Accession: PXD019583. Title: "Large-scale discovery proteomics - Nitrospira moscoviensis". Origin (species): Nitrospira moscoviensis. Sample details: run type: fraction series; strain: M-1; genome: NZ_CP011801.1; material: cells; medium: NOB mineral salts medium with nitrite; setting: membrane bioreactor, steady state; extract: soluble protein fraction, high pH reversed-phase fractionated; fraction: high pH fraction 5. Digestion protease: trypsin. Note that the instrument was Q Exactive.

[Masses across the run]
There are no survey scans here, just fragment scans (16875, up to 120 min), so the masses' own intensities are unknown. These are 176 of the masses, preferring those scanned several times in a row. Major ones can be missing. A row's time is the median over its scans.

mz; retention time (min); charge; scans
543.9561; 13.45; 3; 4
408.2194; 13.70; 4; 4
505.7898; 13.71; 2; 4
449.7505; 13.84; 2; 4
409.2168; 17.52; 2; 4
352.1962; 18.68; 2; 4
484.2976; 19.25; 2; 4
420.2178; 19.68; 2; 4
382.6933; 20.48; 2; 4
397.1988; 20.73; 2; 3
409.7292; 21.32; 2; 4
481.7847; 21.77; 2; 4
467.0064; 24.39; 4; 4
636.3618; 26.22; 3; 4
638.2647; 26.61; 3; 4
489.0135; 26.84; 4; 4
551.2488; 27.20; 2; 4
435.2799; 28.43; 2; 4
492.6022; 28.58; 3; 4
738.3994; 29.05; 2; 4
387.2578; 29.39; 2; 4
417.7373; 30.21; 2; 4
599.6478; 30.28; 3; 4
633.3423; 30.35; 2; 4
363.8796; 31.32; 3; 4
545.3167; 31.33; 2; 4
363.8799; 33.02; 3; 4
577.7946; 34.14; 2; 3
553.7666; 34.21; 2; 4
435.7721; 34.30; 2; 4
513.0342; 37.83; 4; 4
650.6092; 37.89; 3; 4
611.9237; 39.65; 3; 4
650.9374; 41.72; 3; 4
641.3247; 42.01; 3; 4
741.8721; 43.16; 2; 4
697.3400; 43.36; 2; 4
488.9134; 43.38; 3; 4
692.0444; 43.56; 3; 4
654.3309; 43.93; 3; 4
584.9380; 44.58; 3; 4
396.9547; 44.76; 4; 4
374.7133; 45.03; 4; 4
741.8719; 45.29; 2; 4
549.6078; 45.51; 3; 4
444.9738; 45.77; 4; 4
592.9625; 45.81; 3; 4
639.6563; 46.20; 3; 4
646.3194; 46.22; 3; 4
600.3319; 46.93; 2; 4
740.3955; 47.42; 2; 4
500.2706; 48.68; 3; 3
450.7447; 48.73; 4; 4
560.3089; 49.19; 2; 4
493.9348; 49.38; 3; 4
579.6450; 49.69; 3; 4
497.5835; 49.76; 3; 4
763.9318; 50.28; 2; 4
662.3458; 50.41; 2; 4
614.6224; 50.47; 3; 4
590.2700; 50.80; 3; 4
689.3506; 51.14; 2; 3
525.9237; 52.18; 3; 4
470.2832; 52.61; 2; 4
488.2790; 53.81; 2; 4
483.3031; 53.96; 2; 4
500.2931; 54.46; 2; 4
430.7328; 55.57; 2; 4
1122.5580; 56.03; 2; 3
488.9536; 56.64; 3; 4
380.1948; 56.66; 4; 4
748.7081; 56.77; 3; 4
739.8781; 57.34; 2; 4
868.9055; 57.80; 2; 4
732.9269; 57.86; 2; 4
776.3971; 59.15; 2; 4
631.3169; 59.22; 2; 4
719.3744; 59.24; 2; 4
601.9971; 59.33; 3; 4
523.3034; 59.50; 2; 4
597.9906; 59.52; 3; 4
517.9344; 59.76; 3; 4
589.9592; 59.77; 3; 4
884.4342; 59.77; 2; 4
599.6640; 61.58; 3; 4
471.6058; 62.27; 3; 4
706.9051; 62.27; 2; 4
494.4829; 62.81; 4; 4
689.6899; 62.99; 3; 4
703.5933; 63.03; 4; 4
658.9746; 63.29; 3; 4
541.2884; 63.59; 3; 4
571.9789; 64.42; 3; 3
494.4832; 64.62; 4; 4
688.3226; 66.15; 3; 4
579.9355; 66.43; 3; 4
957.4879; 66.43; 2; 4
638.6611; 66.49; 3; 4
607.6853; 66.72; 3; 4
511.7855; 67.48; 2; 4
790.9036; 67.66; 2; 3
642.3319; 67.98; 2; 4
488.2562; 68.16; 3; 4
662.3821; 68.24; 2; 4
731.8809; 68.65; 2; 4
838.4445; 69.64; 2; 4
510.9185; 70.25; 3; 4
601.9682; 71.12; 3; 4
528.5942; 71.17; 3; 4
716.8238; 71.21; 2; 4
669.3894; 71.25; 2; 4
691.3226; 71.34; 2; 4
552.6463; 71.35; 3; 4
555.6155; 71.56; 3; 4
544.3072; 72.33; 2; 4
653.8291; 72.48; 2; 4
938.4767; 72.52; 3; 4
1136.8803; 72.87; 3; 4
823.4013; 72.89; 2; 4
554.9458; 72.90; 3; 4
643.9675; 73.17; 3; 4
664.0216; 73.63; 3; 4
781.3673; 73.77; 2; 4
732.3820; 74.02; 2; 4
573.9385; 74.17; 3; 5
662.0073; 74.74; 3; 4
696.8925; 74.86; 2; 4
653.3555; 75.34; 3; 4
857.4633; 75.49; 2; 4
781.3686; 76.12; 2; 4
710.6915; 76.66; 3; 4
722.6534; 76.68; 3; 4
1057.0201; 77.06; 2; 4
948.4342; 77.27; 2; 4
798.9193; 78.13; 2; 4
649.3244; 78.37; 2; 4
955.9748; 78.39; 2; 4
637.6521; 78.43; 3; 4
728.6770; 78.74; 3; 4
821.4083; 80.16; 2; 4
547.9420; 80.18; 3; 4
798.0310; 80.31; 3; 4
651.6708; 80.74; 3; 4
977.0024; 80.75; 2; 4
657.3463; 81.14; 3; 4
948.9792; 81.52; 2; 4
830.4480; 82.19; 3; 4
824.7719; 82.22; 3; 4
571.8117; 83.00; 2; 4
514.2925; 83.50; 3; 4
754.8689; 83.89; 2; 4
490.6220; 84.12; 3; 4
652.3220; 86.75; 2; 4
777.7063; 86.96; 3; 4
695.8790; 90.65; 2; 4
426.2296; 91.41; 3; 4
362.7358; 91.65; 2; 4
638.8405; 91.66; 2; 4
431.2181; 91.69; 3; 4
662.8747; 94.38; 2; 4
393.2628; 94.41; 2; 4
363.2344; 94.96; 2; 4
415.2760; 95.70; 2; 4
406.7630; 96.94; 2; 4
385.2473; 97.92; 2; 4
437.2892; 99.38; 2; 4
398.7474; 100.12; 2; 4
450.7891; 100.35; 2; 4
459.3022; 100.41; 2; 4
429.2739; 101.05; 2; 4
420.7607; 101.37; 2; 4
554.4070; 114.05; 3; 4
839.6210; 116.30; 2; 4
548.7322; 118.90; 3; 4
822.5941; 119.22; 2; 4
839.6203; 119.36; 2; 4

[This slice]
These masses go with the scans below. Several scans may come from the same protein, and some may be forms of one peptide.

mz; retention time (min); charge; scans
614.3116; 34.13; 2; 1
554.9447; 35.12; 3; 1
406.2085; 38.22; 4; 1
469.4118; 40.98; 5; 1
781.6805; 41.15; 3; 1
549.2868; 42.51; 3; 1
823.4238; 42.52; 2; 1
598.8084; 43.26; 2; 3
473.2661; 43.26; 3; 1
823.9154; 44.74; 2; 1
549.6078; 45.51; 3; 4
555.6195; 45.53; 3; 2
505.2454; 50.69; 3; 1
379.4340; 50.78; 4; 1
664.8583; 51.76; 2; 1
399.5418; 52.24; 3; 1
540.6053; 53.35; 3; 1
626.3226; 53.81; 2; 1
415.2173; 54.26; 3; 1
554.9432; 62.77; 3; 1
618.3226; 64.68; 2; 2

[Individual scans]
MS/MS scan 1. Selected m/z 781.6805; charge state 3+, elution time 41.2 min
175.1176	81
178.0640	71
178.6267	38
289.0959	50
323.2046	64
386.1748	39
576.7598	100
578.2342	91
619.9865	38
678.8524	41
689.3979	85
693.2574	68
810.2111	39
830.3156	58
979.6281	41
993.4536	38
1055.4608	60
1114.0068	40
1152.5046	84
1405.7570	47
Peak assignments: [(175.1176, "y1+"), (289.0959, "b2+"), (323.2046, "int. PPK"), (576.7598, "y10++"), (578.2342, "y5+"), (693.2574, "y6+"), (830.3156, "y7+"), (1055.4608, "y9+"), (1152.5046, "y10+")]
Proposed peptides:
  C(+57.02)QATFHVEFAPPKHDGAC(+57.02)DR - 0.90

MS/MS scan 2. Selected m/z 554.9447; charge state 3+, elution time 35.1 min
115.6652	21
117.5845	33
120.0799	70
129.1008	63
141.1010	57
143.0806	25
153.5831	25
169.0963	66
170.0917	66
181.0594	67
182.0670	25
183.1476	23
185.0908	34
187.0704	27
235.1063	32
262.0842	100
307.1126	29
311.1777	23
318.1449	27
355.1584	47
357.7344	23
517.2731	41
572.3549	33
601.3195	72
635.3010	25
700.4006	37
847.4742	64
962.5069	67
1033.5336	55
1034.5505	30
Peak assignments: [(120.0799, "immonium F"), (129.1008, "y1-H2O+"), (141.1010, "int. PA-CO"), (143.0806, "int. AA"), (169.0963, "int. PA"), (185.0908, "int. SP"), (187.0704, "int. AN(+0.98)"), (262.0842, "b2+"), (355.1584, "int. PAAN(+0.98)"), (517.2731, "y9++"), (572.3549, "y5+"), (601.3195, "y11++"), (700.4006, "y6+"), (847.4742, "y7+"), (962.5069, "y8+"), (1033.5336, "y9+")]
Proposed peptides:
  NM(+15.99)LSPAAN(+0.98)FQARPTK - 0.99

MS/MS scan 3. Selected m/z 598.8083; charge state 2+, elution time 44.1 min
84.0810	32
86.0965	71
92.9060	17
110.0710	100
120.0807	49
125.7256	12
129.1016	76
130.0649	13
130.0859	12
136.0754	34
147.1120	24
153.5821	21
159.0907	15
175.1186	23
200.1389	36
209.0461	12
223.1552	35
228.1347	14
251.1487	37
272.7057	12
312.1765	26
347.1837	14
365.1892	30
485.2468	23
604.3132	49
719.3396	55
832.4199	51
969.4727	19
Peak assignments: [(86.0965, "immonium L/I"), (110.0710, "immonium H"), (159.0907, "immonium W"), (175.1186, "y1+"), (200.1389, "a2+"), (223.1552, "int. LH-CO"), (228.1347, "b2+"), (251.1487, "int. LH"), (347.1837, "b3-H2O+"), (365.1892, "b3+"), (485.2468, "y8++"), (604.3132, "y5+"), (719.3396, "y6+"), (832.4199, "y7+"), (969.4727, "y8+")]
Proposed peptides:
  NLHIN(+0.98)AWATR - 0.99

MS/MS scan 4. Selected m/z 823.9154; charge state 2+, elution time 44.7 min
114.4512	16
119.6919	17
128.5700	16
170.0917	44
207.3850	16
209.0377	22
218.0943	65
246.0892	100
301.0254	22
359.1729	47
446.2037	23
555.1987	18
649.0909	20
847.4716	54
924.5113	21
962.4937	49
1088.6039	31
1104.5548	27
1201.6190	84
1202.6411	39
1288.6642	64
Relative to scan 2, the neutral mass is about 16.00 Da lighter. The peaks in common include that scan's y7+ and y8+. Moved by the same mass: scan 2's b2+ to 246.0892.
Peak assignments: [(218.0943, "a2+"), (246.0892, "b2+"), (359.1729, "b3+"), (446.2037, "b4+"), (847.4716, "y7+"), (962.4937, "y8+"), (1201.6190, "y11+"), (1288.6642, "y12+")]
Proposed peptides:
  NMLSPAAN(+0.98)FQARPTK - 0.90

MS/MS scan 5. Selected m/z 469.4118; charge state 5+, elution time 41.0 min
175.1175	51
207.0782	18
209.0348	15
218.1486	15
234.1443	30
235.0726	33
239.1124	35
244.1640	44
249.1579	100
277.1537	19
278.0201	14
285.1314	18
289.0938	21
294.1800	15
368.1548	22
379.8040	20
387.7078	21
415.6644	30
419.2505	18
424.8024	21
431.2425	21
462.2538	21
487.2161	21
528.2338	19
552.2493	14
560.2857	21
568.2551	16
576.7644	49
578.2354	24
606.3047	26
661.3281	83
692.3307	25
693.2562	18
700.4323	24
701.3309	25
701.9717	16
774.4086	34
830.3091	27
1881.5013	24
Same neutral mass as scan 1, in a different charge state and at about the same time. The peaks in common include scan 1's b2+, y1+, y5+, y6+, y7+ and y10++.
Peak assignments: [(175.1175, "y1+"), (289.0938, "b2+"), (415.6644, "y7++"), (487.2161, "b8++"), (528.2338, "y9++"), (568.2551, "y10-NH3++"), (576.7644, "y10++"), (578.2354, "y5+"), (693.2562, "y6+"), (830.3091, "y7+")]
Proposed peptides:
  C(+57.02)QATFHVEFAPPKHDGAC(+57.02)DR - 0.90

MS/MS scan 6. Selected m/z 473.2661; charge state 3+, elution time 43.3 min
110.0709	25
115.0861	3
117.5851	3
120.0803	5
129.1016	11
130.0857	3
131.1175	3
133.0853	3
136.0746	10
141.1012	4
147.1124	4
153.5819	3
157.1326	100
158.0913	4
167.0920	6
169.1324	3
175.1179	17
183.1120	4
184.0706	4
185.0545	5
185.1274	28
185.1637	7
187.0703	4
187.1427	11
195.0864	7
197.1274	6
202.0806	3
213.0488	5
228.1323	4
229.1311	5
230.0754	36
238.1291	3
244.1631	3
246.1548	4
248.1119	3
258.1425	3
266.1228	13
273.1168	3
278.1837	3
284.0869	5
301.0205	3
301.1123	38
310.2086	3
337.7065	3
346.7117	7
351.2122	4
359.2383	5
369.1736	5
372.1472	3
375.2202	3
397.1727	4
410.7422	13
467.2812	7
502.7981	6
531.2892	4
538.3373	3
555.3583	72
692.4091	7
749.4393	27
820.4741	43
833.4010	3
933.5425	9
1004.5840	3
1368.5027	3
Peak assignments: [(110.0709, "immonium H"), (157.1326, "a2+"), (158.0913, "y1-NH3+"), (167.0920, "int. GH-CO"), (169.1324, "int. PV-CO"), (175.1179, "y1+"), (185.1274, "b2+"), (187.0703, "int. DA"), (195.0864, "int. GH"), (197.1274, "int. PV"), (202.0806, "int. ND-CO"), (228.1323, "int. LN"), (229.1311, "y2-NH3+"), (230.0754, "int. ND"), (246.1548, "y2+"), (266.1228, "int. AGH"), (278.1837, "y5++"), (301.1123, "int. NDA"), (310.2086, "int. PVL"), (346.7117, "y6++"), (359.2383, "y3+"), (375.2202, "y7++"), (397.1727, "b4-NH3+"), (410.7422, "y8++"), (467.2812, "y9++"), (502.7981, "y10++"), (538.3373, "y5-NH3+"), (555.3583, "y5+"), (692.4091, "y6+"), (749.4393, "y7+"), (820.4741, "y8+"), (1004.5840, "y10+")]
Proposed peptides:
  ALNDAIAGHPVLAR - 0.99

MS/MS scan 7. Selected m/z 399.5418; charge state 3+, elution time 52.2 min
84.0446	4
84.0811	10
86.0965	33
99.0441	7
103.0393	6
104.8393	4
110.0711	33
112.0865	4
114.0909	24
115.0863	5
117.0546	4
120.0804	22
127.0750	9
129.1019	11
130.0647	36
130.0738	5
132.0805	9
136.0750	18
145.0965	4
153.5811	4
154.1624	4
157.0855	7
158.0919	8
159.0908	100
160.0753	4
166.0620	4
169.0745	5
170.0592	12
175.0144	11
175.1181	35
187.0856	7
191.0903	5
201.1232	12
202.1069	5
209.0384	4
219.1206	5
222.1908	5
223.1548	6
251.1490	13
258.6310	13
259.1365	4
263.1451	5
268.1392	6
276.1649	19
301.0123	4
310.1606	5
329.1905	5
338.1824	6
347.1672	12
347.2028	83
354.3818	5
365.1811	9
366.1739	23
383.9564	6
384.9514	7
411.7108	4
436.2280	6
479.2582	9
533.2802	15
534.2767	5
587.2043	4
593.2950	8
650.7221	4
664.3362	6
Peak assignments: [(86.0965, "immonium L/I"), (110.0711, "immonium H"), (112.0865, "immonium R-NH3"), (130.0738, "y2-NH3++"), (158.0919, "y1-NH3+"), (159.0908, "immonium W"), (175.1181, "y1+"), (201.1232, "a2+"), (223.1548, "int. LH-CO"), (251.1490, "int. LH"), (258.6310, "y4-NH3++"), (259.1365, "y2-NH3+"), (276.1649, "y2+"), (329.1905, "y3-H2O+"), (338.1824, "a3+"), (347.2028, "y3+"), (366.1739, "b3+"), (436.2280, "int. HINA"), (479.2582, "b4+"), (533.2802, "y4+"), (593.2950, "b5+"), (664.3362, "b6+")]
Proposed peptides:
  N(+0.98)LHINAWATR - 0.98

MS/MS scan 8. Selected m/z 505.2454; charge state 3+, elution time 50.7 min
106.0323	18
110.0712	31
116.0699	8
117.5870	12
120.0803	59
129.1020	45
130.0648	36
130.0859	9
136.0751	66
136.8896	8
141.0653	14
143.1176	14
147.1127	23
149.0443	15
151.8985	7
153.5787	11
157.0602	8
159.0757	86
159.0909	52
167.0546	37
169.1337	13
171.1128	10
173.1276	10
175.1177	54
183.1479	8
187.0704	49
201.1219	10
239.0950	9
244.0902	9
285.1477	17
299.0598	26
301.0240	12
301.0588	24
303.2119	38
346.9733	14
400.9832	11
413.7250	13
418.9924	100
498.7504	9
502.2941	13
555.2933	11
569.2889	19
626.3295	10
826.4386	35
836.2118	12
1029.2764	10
Peak assignments: [(110.0712, "immonium H"), (159.0757, "a2+"), (159.0909, "immonium W"), (175.1177, "y1+"), (187.0704, "b2+"), (303.2119, "y2+"), (413.7250, "y7++"), (555.2933, "y4+"), (626.3295, "y5+"), (826.4386, "y7+")]
Proposed peptides:
  DAEWWSLAHDKR - 0.90

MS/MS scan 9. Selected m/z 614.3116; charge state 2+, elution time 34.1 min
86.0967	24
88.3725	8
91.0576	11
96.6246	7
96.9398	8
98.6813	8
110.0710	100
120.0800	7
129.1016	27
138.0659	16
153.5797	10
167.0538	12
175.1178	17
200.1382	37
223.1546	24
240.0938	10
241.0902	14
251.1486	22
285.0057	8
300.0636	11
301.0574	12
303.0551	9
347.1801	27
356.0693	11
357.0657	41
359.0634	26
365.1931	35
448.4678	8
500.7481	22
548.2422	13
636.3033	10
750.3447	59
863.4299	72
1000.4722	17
Relative to scan 3, this peptide measures about 31.01 Da heavier. Shared peaks include scan 3's b3+ and y1+. Shifted by that mass, divided by the ion's charge: scan 3's y6+ to 750.3447, y7+ to 863.4299, y8++ to 500.7481.
Peak assignments: [(86.0967, "immonium L/I"), (110.0710, "immonium H"), (175.1178, "y1+"), (200.1382, "a2+"), (223.1546, "int. LH-CO"), (251.1486, "int. LH"), (347.1801, "b3-H2O+"), (365.1931, "b3+"), (500.7481, "y8++"), (548.2422, "y4-NH3+"), (636.3033, "y5+"), (750.3447, "y6+"), (863.4299, "y7+")]
Proposed peptides:
  NLHINAW(+31.99)ATR - 0.85

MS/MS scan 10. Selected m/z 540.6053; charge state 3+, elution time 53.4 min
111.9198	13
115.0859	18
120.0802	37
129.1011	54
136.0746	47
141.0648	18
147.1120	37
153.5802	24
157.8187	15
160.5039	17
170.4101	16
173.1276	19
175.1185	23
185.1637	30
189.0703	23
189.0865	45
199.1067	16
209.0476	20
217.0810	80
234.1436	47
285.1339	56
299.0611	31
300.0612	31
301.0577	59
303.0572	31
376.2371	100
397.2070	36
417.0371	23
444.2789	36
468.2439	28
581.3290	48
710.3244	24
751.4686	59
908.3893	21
Peak assignments: [(120.0802, "immonium F"), (129.1011, "y1-H2O+"), (136.0746, "immonium Y"), (147.1120, "y1+"), (199.1067, "y3++"), (234.1436, "y2+"), (285.1339, "b2+"), (397.2070, "y3+"), (468.2439, "y4+"), (581.3290, "y5+"), (710.3244, "b6+"), (908.3893, "b8-H2O+")]
Proposed peptides:
  FHPVDNESLLAYSK - 0.99

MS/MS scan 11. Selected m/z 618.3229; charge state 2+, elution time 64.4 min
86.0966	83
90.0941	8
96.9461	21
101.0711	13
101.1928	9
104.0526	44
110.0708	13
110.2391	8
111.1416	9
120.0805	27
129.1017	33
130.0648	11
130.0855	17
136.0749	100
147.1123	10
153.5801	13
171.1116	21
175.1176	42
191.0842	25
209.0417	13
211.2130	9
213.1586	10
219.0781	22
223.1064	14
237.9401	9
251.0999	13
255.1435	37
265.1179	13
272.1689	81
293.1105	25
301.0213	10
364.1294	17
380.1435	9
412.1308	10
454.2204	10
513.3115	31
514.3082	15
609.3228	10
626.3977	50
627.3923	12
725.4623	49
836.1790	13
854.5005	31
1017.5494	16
Peak assignments: [(86.0966, "immonium L/I"), (101.0711, "immonium Q"), (104.0526, "immonium M"), (136.0749, "immonium Y"), (175.1176, "y1+"), (191.0842, "a2+"), (213.1586, "int. VL"), (219.0781, "b2+"), (223.1064, "int. SY-CO"), (251.0999, "int. SY"), (255.1435, "y2-NH3+"), (265.1179, "int. YE-CO"), (272.1689, "y2+"), (293.1105, "int. YE"), (364.1294, "b3-H2O+"), (380.1435, "int. SYE"), (513.3115, "y4+"), (609.3228, "p-H2O++"), (626.3977, "y5+"), (725.4623, "y6+"), (854.5005, "y7+")]
Proposed peptides:
  MSYEVLLQPR - 0.99

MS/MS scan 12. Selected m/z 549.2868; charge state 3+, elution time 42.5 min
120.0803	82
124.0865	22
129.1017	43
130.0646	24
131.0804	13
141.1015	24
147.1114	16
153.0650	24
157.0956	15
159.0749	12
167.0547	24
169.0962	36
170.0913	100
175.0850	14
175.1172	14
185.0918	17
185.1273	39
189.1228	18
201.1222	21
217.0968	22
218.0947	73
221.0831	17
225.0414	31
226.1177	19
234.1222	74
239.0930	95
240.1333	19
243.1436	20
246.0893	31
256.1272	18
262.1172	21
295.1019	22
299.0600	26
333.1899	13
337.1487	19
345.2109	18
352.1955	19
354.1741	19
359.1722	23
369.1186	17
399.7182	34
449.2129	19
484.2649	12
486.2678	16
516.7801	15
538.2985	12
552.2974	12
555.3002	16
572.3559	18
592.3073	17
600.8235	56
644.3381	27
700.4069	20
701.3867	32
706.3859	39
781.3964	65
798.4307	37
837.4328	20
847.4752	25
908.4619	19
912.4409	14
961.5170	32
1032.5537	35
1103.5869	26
Relative to scan 4, the neutral mass is about 0.98 Da lighter. Shared peaks include that scan's b2+, b3+ and y7+. Moved by the same mass: scan 4's y8+ to 961.5170.
Peak assignments: [(120.0803, "immonium F"), (129.1017, "y1-H2O+"), (147.1114, "y1+"), (218.0947, "a2+"), (240.1333, "int. PAA"), (246.0893, "b2+"), (256.1272, "int. SPA"), (345.2109, "y3+"), (354.1741, "int. PAAN"), (359.1722, "b3+"), (516.7801, "y9++"), (552.2974, "y10++"), (592.3073, "y11-NH3++"), (600.8235, "y11++"), (644.3381, "y12++"), (700.4069, "y6+"), (847.4752, "y7+"), (961.5170, "y8+"), (1032.5537, "y9+"), (1103.5869, "y10+")]
Proposed peptides:
  NMLSPAANFQARPTK - 0.99

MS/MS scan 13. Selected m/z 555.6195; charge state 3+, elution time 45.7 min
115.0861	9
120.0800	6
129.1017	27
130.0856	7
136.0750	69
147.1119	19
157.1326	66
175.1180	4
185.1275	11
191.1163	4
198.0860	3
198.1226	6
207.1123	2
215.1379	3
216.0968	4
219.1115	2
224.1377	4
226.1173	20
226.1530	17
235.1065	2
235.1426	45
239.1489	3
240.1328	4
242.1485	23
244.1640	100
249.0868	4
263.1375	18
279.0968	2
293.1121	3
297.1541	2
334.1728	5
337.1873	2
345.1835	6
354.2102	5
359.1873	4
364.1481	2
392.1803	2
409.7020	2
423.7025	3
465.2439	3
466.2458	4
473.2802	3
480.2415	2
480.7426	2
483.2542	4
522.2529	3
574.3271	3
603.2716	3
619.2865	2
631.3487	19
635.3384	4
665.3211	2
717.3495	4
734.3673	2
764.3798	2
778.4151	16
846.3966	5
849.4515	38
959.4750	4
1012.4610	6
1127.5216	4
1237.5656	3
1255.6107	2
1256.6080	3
Peak assignments: [(129.1017, "y1-H2O+"), (130.0856, "y1-NH3+"), (136.0750, "immonium Y"), (147.1119, "y1+"), (157.1326, "a2+"), (185.1275, "b2+"), (198.1226, "int. PQ-CO"), (207.1123, "int. AY-CO"), (226.1173, "int. PQ"), (226.1530, "y2-H2O+"), (235.1065, "int. AY"), (244.1640, "y2+"), (279.0968, "int. YD"), (293.1121, "int. YE"), (354.2102, "int. PQK"), (359.1873, "y3+"), (364.1481, "int. EAY"), (392.1803, "int. LYD"), (483.2542, "int. PQKE"), (522.2529, "y4+"), (635.3384, "y5+"), (717.3495, "int. PQKEAY"), (764.3798, "y6+"), (1127.5216, "y9+"), (1255.6107, "y10+"), (1256.6080, "y10+ isotope")]
Proposed peptides:
  AIPQKEAYELYDPK - 0.99

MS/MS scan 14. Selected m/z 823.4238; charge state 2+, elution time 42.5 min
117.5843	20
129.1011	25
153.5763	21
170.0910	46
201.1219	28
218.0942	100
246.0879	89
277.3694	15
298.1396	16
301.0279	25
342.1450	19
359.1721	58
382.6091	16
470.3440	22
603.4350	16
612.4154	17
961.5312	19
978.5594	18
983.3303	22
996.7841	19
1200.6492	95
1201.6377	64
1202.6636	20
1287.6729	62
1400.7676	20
Same neutral mass as scan 12, at another charge and at about the same time. Recurring here: scan 12's b2+, b3+ and y8+.
Peak assignments: [(129.1011, "y1-H2O+"), (201.1219, "int. LS"), (218.0942, "a2+"), (246.0879, "b2+"), (342.1450, "b3-NH3+"), (359.1721, "b3+"), (961.5312, "y8+"), (1200.6492, "y11+"), (1287.6729, "y12+"), (1400.7676, "y13+")]
Proposed peptides:
  NMLSPAANFQARPTK - 0.90

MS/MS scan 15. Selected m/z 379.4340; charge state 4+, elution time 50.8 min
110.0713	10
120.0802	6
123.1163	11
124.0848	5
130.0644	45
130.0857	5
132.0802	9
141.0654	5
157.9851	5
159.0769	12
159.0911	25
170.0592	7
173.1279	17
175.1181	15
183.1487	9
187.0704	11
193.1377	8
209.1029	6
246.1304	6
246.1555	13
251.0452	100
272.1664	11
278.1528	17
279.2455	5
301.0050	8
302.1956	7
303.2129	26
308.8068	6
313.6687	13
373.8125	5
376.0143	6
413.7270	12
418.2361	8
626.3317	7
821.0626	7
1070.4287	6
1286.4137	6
Peak assignments: [(110.0713, "immonium H"), (159.0769, "a2+"), (159.0911, "immonium W"), (175.1181, "y1+"), (187.0704, "b2+"), (278.1528, "y4++"), (303.2129, "y2+"), (313.6687, "y5++"), (413.7270, "y7++"), (418.2361, "y3+"), (626.3317, "y5+")]
Proposed peptides:
  DAEWWSLAHDKR as its M+1 isotope - 0.99

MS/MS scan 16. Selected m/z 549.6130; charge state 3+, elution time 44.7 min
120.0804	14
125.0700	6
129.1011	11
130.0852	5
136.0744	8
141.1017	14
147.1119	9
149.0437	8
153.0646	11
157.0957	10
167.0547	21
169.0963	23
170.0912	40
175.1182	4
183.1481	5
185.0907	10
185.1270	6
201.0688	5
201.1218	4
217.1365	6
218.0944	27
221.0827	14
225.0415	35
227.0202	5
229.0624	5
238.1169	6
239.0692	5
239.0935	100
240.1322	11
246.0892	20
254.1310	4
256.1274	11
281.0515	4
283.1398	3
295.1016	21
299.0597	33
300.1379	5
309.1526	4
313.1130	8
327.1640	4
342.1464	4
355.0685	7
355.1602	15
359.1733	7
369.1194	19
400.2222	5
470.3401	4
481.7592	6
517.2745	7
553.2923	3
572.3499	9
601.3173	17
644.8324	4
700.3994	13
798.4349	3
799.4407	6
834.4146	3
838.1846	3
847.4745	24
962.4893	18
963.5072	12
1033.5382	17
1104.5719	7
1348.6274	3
Same neutral mass as scan 4, at another charge and at about the same time. Recurring here: that scan's b2+, b3+ and y7+.
Peak assignments: [(120.0804, "immonium F"), (129.1011, "y1-H2O+"), (130.0852, "y1-NH3+"), (147.1119, "y1+"), (218.0944, "a2+"), (229.0624, "b2-NH3+"), (238.1169, "int. SPA-H2O"), (240.1322, "int. PAA"), (246.0892, "b2+"), (256.1274, "int. SPA"), (327.1640, "int. SPAA"), (342.1464, "b3-NH3+"), (355.1602, "int. PAAN(+0.98)"), (359.1733, "b3+"), (481.7592, "y8++"), (517.2745, "y9++"), (572.3499, "y5+"), (601.3173, "y11++"), (644.8324, "y12++"), (700.3994, "y6+"), (847.4745, "y7+"), (1033.5382, "y9+"), (1104.5719, "y10+")]
Proposed peptides:
  NMLSPAAN(+0.98)FQARPTK - 0.99

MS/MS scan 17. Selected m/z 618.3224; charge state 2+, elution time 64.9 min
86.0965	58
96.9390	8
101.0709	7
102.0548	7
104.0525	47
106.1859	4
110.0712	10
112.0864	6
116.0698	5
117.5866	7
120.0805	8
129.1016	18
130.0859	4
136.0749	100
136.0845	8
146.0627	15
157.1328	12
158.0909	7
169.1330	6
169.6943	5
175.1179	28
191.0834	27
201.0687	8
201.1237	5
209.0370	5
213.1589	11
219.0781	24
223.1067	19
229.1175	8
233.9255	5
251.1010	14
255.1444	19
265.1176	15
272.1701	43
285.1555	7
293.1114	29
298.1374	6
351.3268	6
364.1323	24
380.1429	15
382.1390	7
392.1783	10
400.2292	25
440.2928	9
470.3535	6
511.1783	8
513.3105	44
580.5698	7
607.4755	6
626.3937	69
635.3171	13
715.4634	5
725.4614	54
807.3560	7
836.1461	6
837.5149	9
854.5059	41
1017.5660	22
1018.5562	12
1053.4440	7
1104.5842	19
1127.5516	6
Same precursor as scan 11 and at about the same time. Recurring here: scan 11's b2+, y1+, y2+, y4+, y5+, y6+ and y7+.
Peak assignments: [(86.0965, "immonium L/I"), (101.0709, "immonium Q"), (102.0548, "immonium E"), (104.0525, "immonium M"), (112.0864, "immonium R-NH3"), (136.0749, "immonium Y"), (158.0909, "y1-NH3+"), (175.1179, "y1+"), (191.0834, "a2+"), (201.0687, "b2-H2O+"), (201.1237, "int. EV-CO"), (213.1589, "int. VL"), (219.0781, "b2+"), (223.1067, "int. SY-CO"), (229.1175, "int. EV"), (251.1010, "int. SY"), (255.1444, "y2-NH3+"), (265.1176, "int. YE-CO"), (272.1701, "y2+"), (293.1114, "int. YE"), (364.1323, "b3-H2O+"), (380.1429, "int. SYE"), (382.1390, "b3+"), (392.1783, "int. YEV"), (400.2292, "y3+"), (511.1783, "b4+"), (513.3105, "y4+"), (626.3937, "y5+"), (725.4614, "y6+"), (854.5059, "y7+"), (1017.5660, "y8+")]
Proposed peptides:
  MSYEVLLQPR - 0.99

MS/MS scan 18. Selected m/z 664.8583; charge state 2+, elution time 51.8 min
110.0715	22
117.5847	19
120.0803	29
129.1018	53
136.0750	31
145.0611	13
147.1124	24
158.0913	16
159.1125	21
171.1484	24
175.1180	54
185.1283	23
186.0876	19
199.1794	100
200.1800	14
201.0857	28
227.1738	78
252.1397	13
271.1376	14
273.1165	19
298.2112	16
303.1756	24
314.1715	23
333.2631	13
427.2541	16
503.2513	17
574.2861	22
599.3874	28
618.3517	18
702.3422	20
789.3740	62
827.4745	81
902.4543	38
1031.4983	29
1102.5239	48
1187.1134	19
Peak assignments: [(158.0913, "y1-NH3+"), (175.1180, "y1+"), (185.1283, "int. LA"), (199.1794, "a2+"), (201.0857, "int. AE"), (227.1738, "b2+"), (271.1376, "int. QAA"), (298.2112, "b3+"), (303.1756, "y2+"), (427.2541, "b4+"), (503.2513, "y4+"), (574.2861, "y5+"), (702.3422, "y6+"), (789.3740, "y7+"), (902.4543, "y8+"), (1031.4983, "y9+"), (1102.5239, "y10+")]
Proposed peptides:
  ILAELSQAAEQR - 0.99

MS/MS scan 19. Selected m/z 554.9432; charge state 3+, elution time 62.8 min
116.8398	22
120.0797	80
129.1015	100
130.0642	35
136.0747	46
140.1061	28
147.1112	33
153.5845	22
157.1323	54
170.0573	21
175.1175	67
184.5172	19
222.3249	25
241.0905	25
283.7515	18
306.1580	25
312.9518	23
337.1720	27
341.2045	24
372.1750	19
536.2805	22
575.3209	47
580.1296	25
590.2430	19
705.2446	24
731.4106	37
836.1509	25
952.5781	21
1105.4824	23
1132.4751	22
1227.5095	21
Peak assignments: no assignments
Proposed peptides: none found

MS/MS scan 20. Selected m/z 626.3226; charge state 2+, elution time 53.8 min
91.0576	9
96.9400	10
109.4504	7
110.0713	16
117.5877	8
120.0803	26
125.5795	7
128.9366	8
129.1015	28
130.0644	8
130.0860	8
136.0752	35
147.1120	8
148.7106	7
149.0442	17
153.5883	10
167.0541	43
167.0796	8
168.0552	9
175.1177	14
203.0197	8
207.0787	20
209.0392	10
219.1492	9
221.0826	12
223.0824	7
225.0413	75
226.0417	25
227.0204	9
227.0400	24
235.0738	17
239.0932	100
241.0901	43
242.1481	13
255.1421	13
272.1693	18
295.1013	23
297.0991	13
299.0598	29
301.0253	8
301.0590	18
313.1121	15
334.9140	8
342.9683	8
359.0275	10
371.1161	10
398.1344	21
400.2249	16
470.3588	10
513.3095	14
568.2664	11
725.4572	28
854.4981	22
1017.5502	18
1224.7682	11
Against scan 11, the neutral mass is about 16.00 Da heavier. Recurring here: that scan's y1+, y2+, y4+, y6+ and y7+. Shifted by that mass: that scan's b2+ to 235.0738.
Peak assignments: [(136.0752, "immonium Y"), (175.1177, "y1+"), (207.0787, "a2+"), (235.0738, "b2+"), (255.1421, "y2-NH3+"), (272.1693, "y2+"), (398.1344, "b3+"), (400.2249, "y3+"), (513.3095, "y4+"), (725.4572, "y6+"), (854.4981, "y7+"), (1017.5502, "y8+")]
Proposed peptides:
  M(+15.99)SYEVLLQPR - 0.99

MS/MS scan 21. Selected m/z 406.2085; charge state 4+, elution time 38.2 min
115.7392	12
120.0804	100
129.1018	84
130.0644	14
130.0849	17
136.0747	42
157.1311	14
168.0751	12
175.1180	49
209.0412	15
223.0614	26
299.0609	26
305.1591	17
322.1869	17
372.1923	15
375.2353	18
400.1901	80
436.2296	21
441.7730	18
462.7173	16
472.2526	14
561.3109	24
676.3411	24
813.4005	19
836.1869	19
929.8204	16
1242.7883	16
Peak assignments: [(175.1180, "y1+"), (372.1923, "a3+"), (375.2353, "y3+"), (400.1901, "b3+"), (462.7173, "y7-NH3++"), (561.3109, "y4+"), (676.3411, "y5+"), (813.4005, "y6+")]
Proposed peptides:
  RENPALQHDWSLR - 0.99

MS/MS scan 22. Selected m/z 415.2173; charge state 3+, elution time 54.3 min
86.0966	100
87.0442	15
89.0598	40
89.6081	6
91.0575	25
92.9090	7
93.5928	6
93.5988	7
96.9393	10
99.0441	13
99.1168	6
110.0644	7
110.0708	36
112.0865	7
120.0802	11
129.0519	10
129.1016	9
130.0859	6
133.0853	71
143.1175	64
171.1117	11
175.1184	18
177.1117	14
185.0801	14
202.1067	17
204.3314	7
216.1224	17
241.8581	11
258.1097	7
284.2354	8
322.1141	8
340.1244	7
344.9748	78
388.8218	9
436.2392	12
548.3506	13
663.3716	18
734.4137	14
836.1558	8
Peak assignments: [(86.0966, "immonium L/I"), (110.0708, "immonium H"), (112.0865, "immonium R-NH3"), (120.0802, "immonium F"), (143.1175, "a2+"), (171.1117, "b2+"), (175.1184, "y1+"), (322.1141, "int. SDH-H2O"), (340.1244, "int. SDH"), (436.2392, "y7++"), (548.3506, "y4+"), (663.3716, "y5+"), (734.4137, "y6+")]
Proposed peptides:
  GLSDHADILFR - 0.99

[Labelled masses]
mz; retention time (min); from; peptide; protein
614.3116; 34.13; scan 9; NLHINAW(+31.99)ATR; Alginate export domain-containing protein (A0A0K2GIM6)
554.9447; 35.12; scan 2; NM(+15.99)LSPAAN(+0.98)FQARPTK; Alginate export domain-containing protein (A0A0K2GIM6)
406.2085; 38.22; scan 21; RENPALQHDWSLR; glgE
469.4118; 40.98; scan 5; C(+57.02)QATFHVEFAPPKHDGAC(+57.02)DR; adk
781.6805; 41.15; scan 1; C(+57.02)QATFHVEFAPPKHDGAC(+57.02)DR; adk
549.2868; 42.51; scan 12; NMLSPAANFQARPTK; Alginate export domain-containing protein (A0A0K2GIM6)
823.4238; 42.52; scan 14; NMLSPAANFQARPTK; Alginate export domain-containing protein (A0A0K2GIM6)
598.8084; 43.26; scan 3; NLHIN(+0.98)AWATR; Alginate export domain-containing protein (A0A0K2GIM6)
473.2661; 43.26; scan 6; ALNDAIAGHPVLAR; Orotate phosphoribosyltransferase (Modular protein) (A0A0K2GJ23)
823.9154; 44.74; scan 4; NMLSPAAN(+0.98)FQARPTK; Alginate export domain-containing protein (A0A0K2GIM6)
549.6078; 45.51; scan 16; NMLSPAAN(+0.98)FQARPTK; Alginate export domain-containing protein (A0A0K2GIM6)
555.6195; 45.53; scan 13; AIPQKEAYELYDPK; Alginate export domain-containing protein (A0A0K2GIM6)
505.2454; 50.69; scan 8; DAEWWSLAHDKR; cld1
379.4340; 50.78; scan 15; DAEWWSLAHDKR as its M+1 isotope; cld1
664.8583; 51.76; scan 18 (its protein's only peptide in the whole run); ILAELSQAAEQR; M23ase beta-sheet core domain-containing protein (A0A0K2GIV0) (rests on one peptide)
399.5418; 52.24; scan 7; N(+0.98)LHINAWATR; Alginate export domain-containing protein (A0A0K2GIM6)
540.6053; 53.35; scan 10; FHPVDNESLLAYSK; glgE
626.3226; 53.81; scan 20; M(+15.99)SYEVLLQPR; Plasmid stabilization system protein (A0A0K2GB09)
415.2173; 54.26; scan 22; GLSDHADILFR; cld1
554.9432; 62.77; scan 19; unknown; -
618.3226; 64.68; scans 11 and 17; MSYEVLLQPR; Plasmid stabilization system protein (A0A0K2GB09)

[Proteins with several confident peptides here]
- Scans 2, 3, 4, 7, 9, 12, 13, 14 and 16: 3 peptides of Alginate export domain-containing protein (NITMOv2_4425, A0A0K2GIM6). These scans cover residues 54-67, 385-394 and 461-475 of its 568 residues.
- Scans 8, 15 and 22: 2 peptides of Chlorite dismutase (cld1, A0A0K2GA28). These scans cover residues 121-131 and 201-212 of its 297 residues.
- Scans 10 and 21: 2 peptides of Alpha-1,4-glucan:maltose-1-phosphate maltosyltransferase (glgE, A0A0K2GI06). These scans cover residues 550-576 of its 664 residues.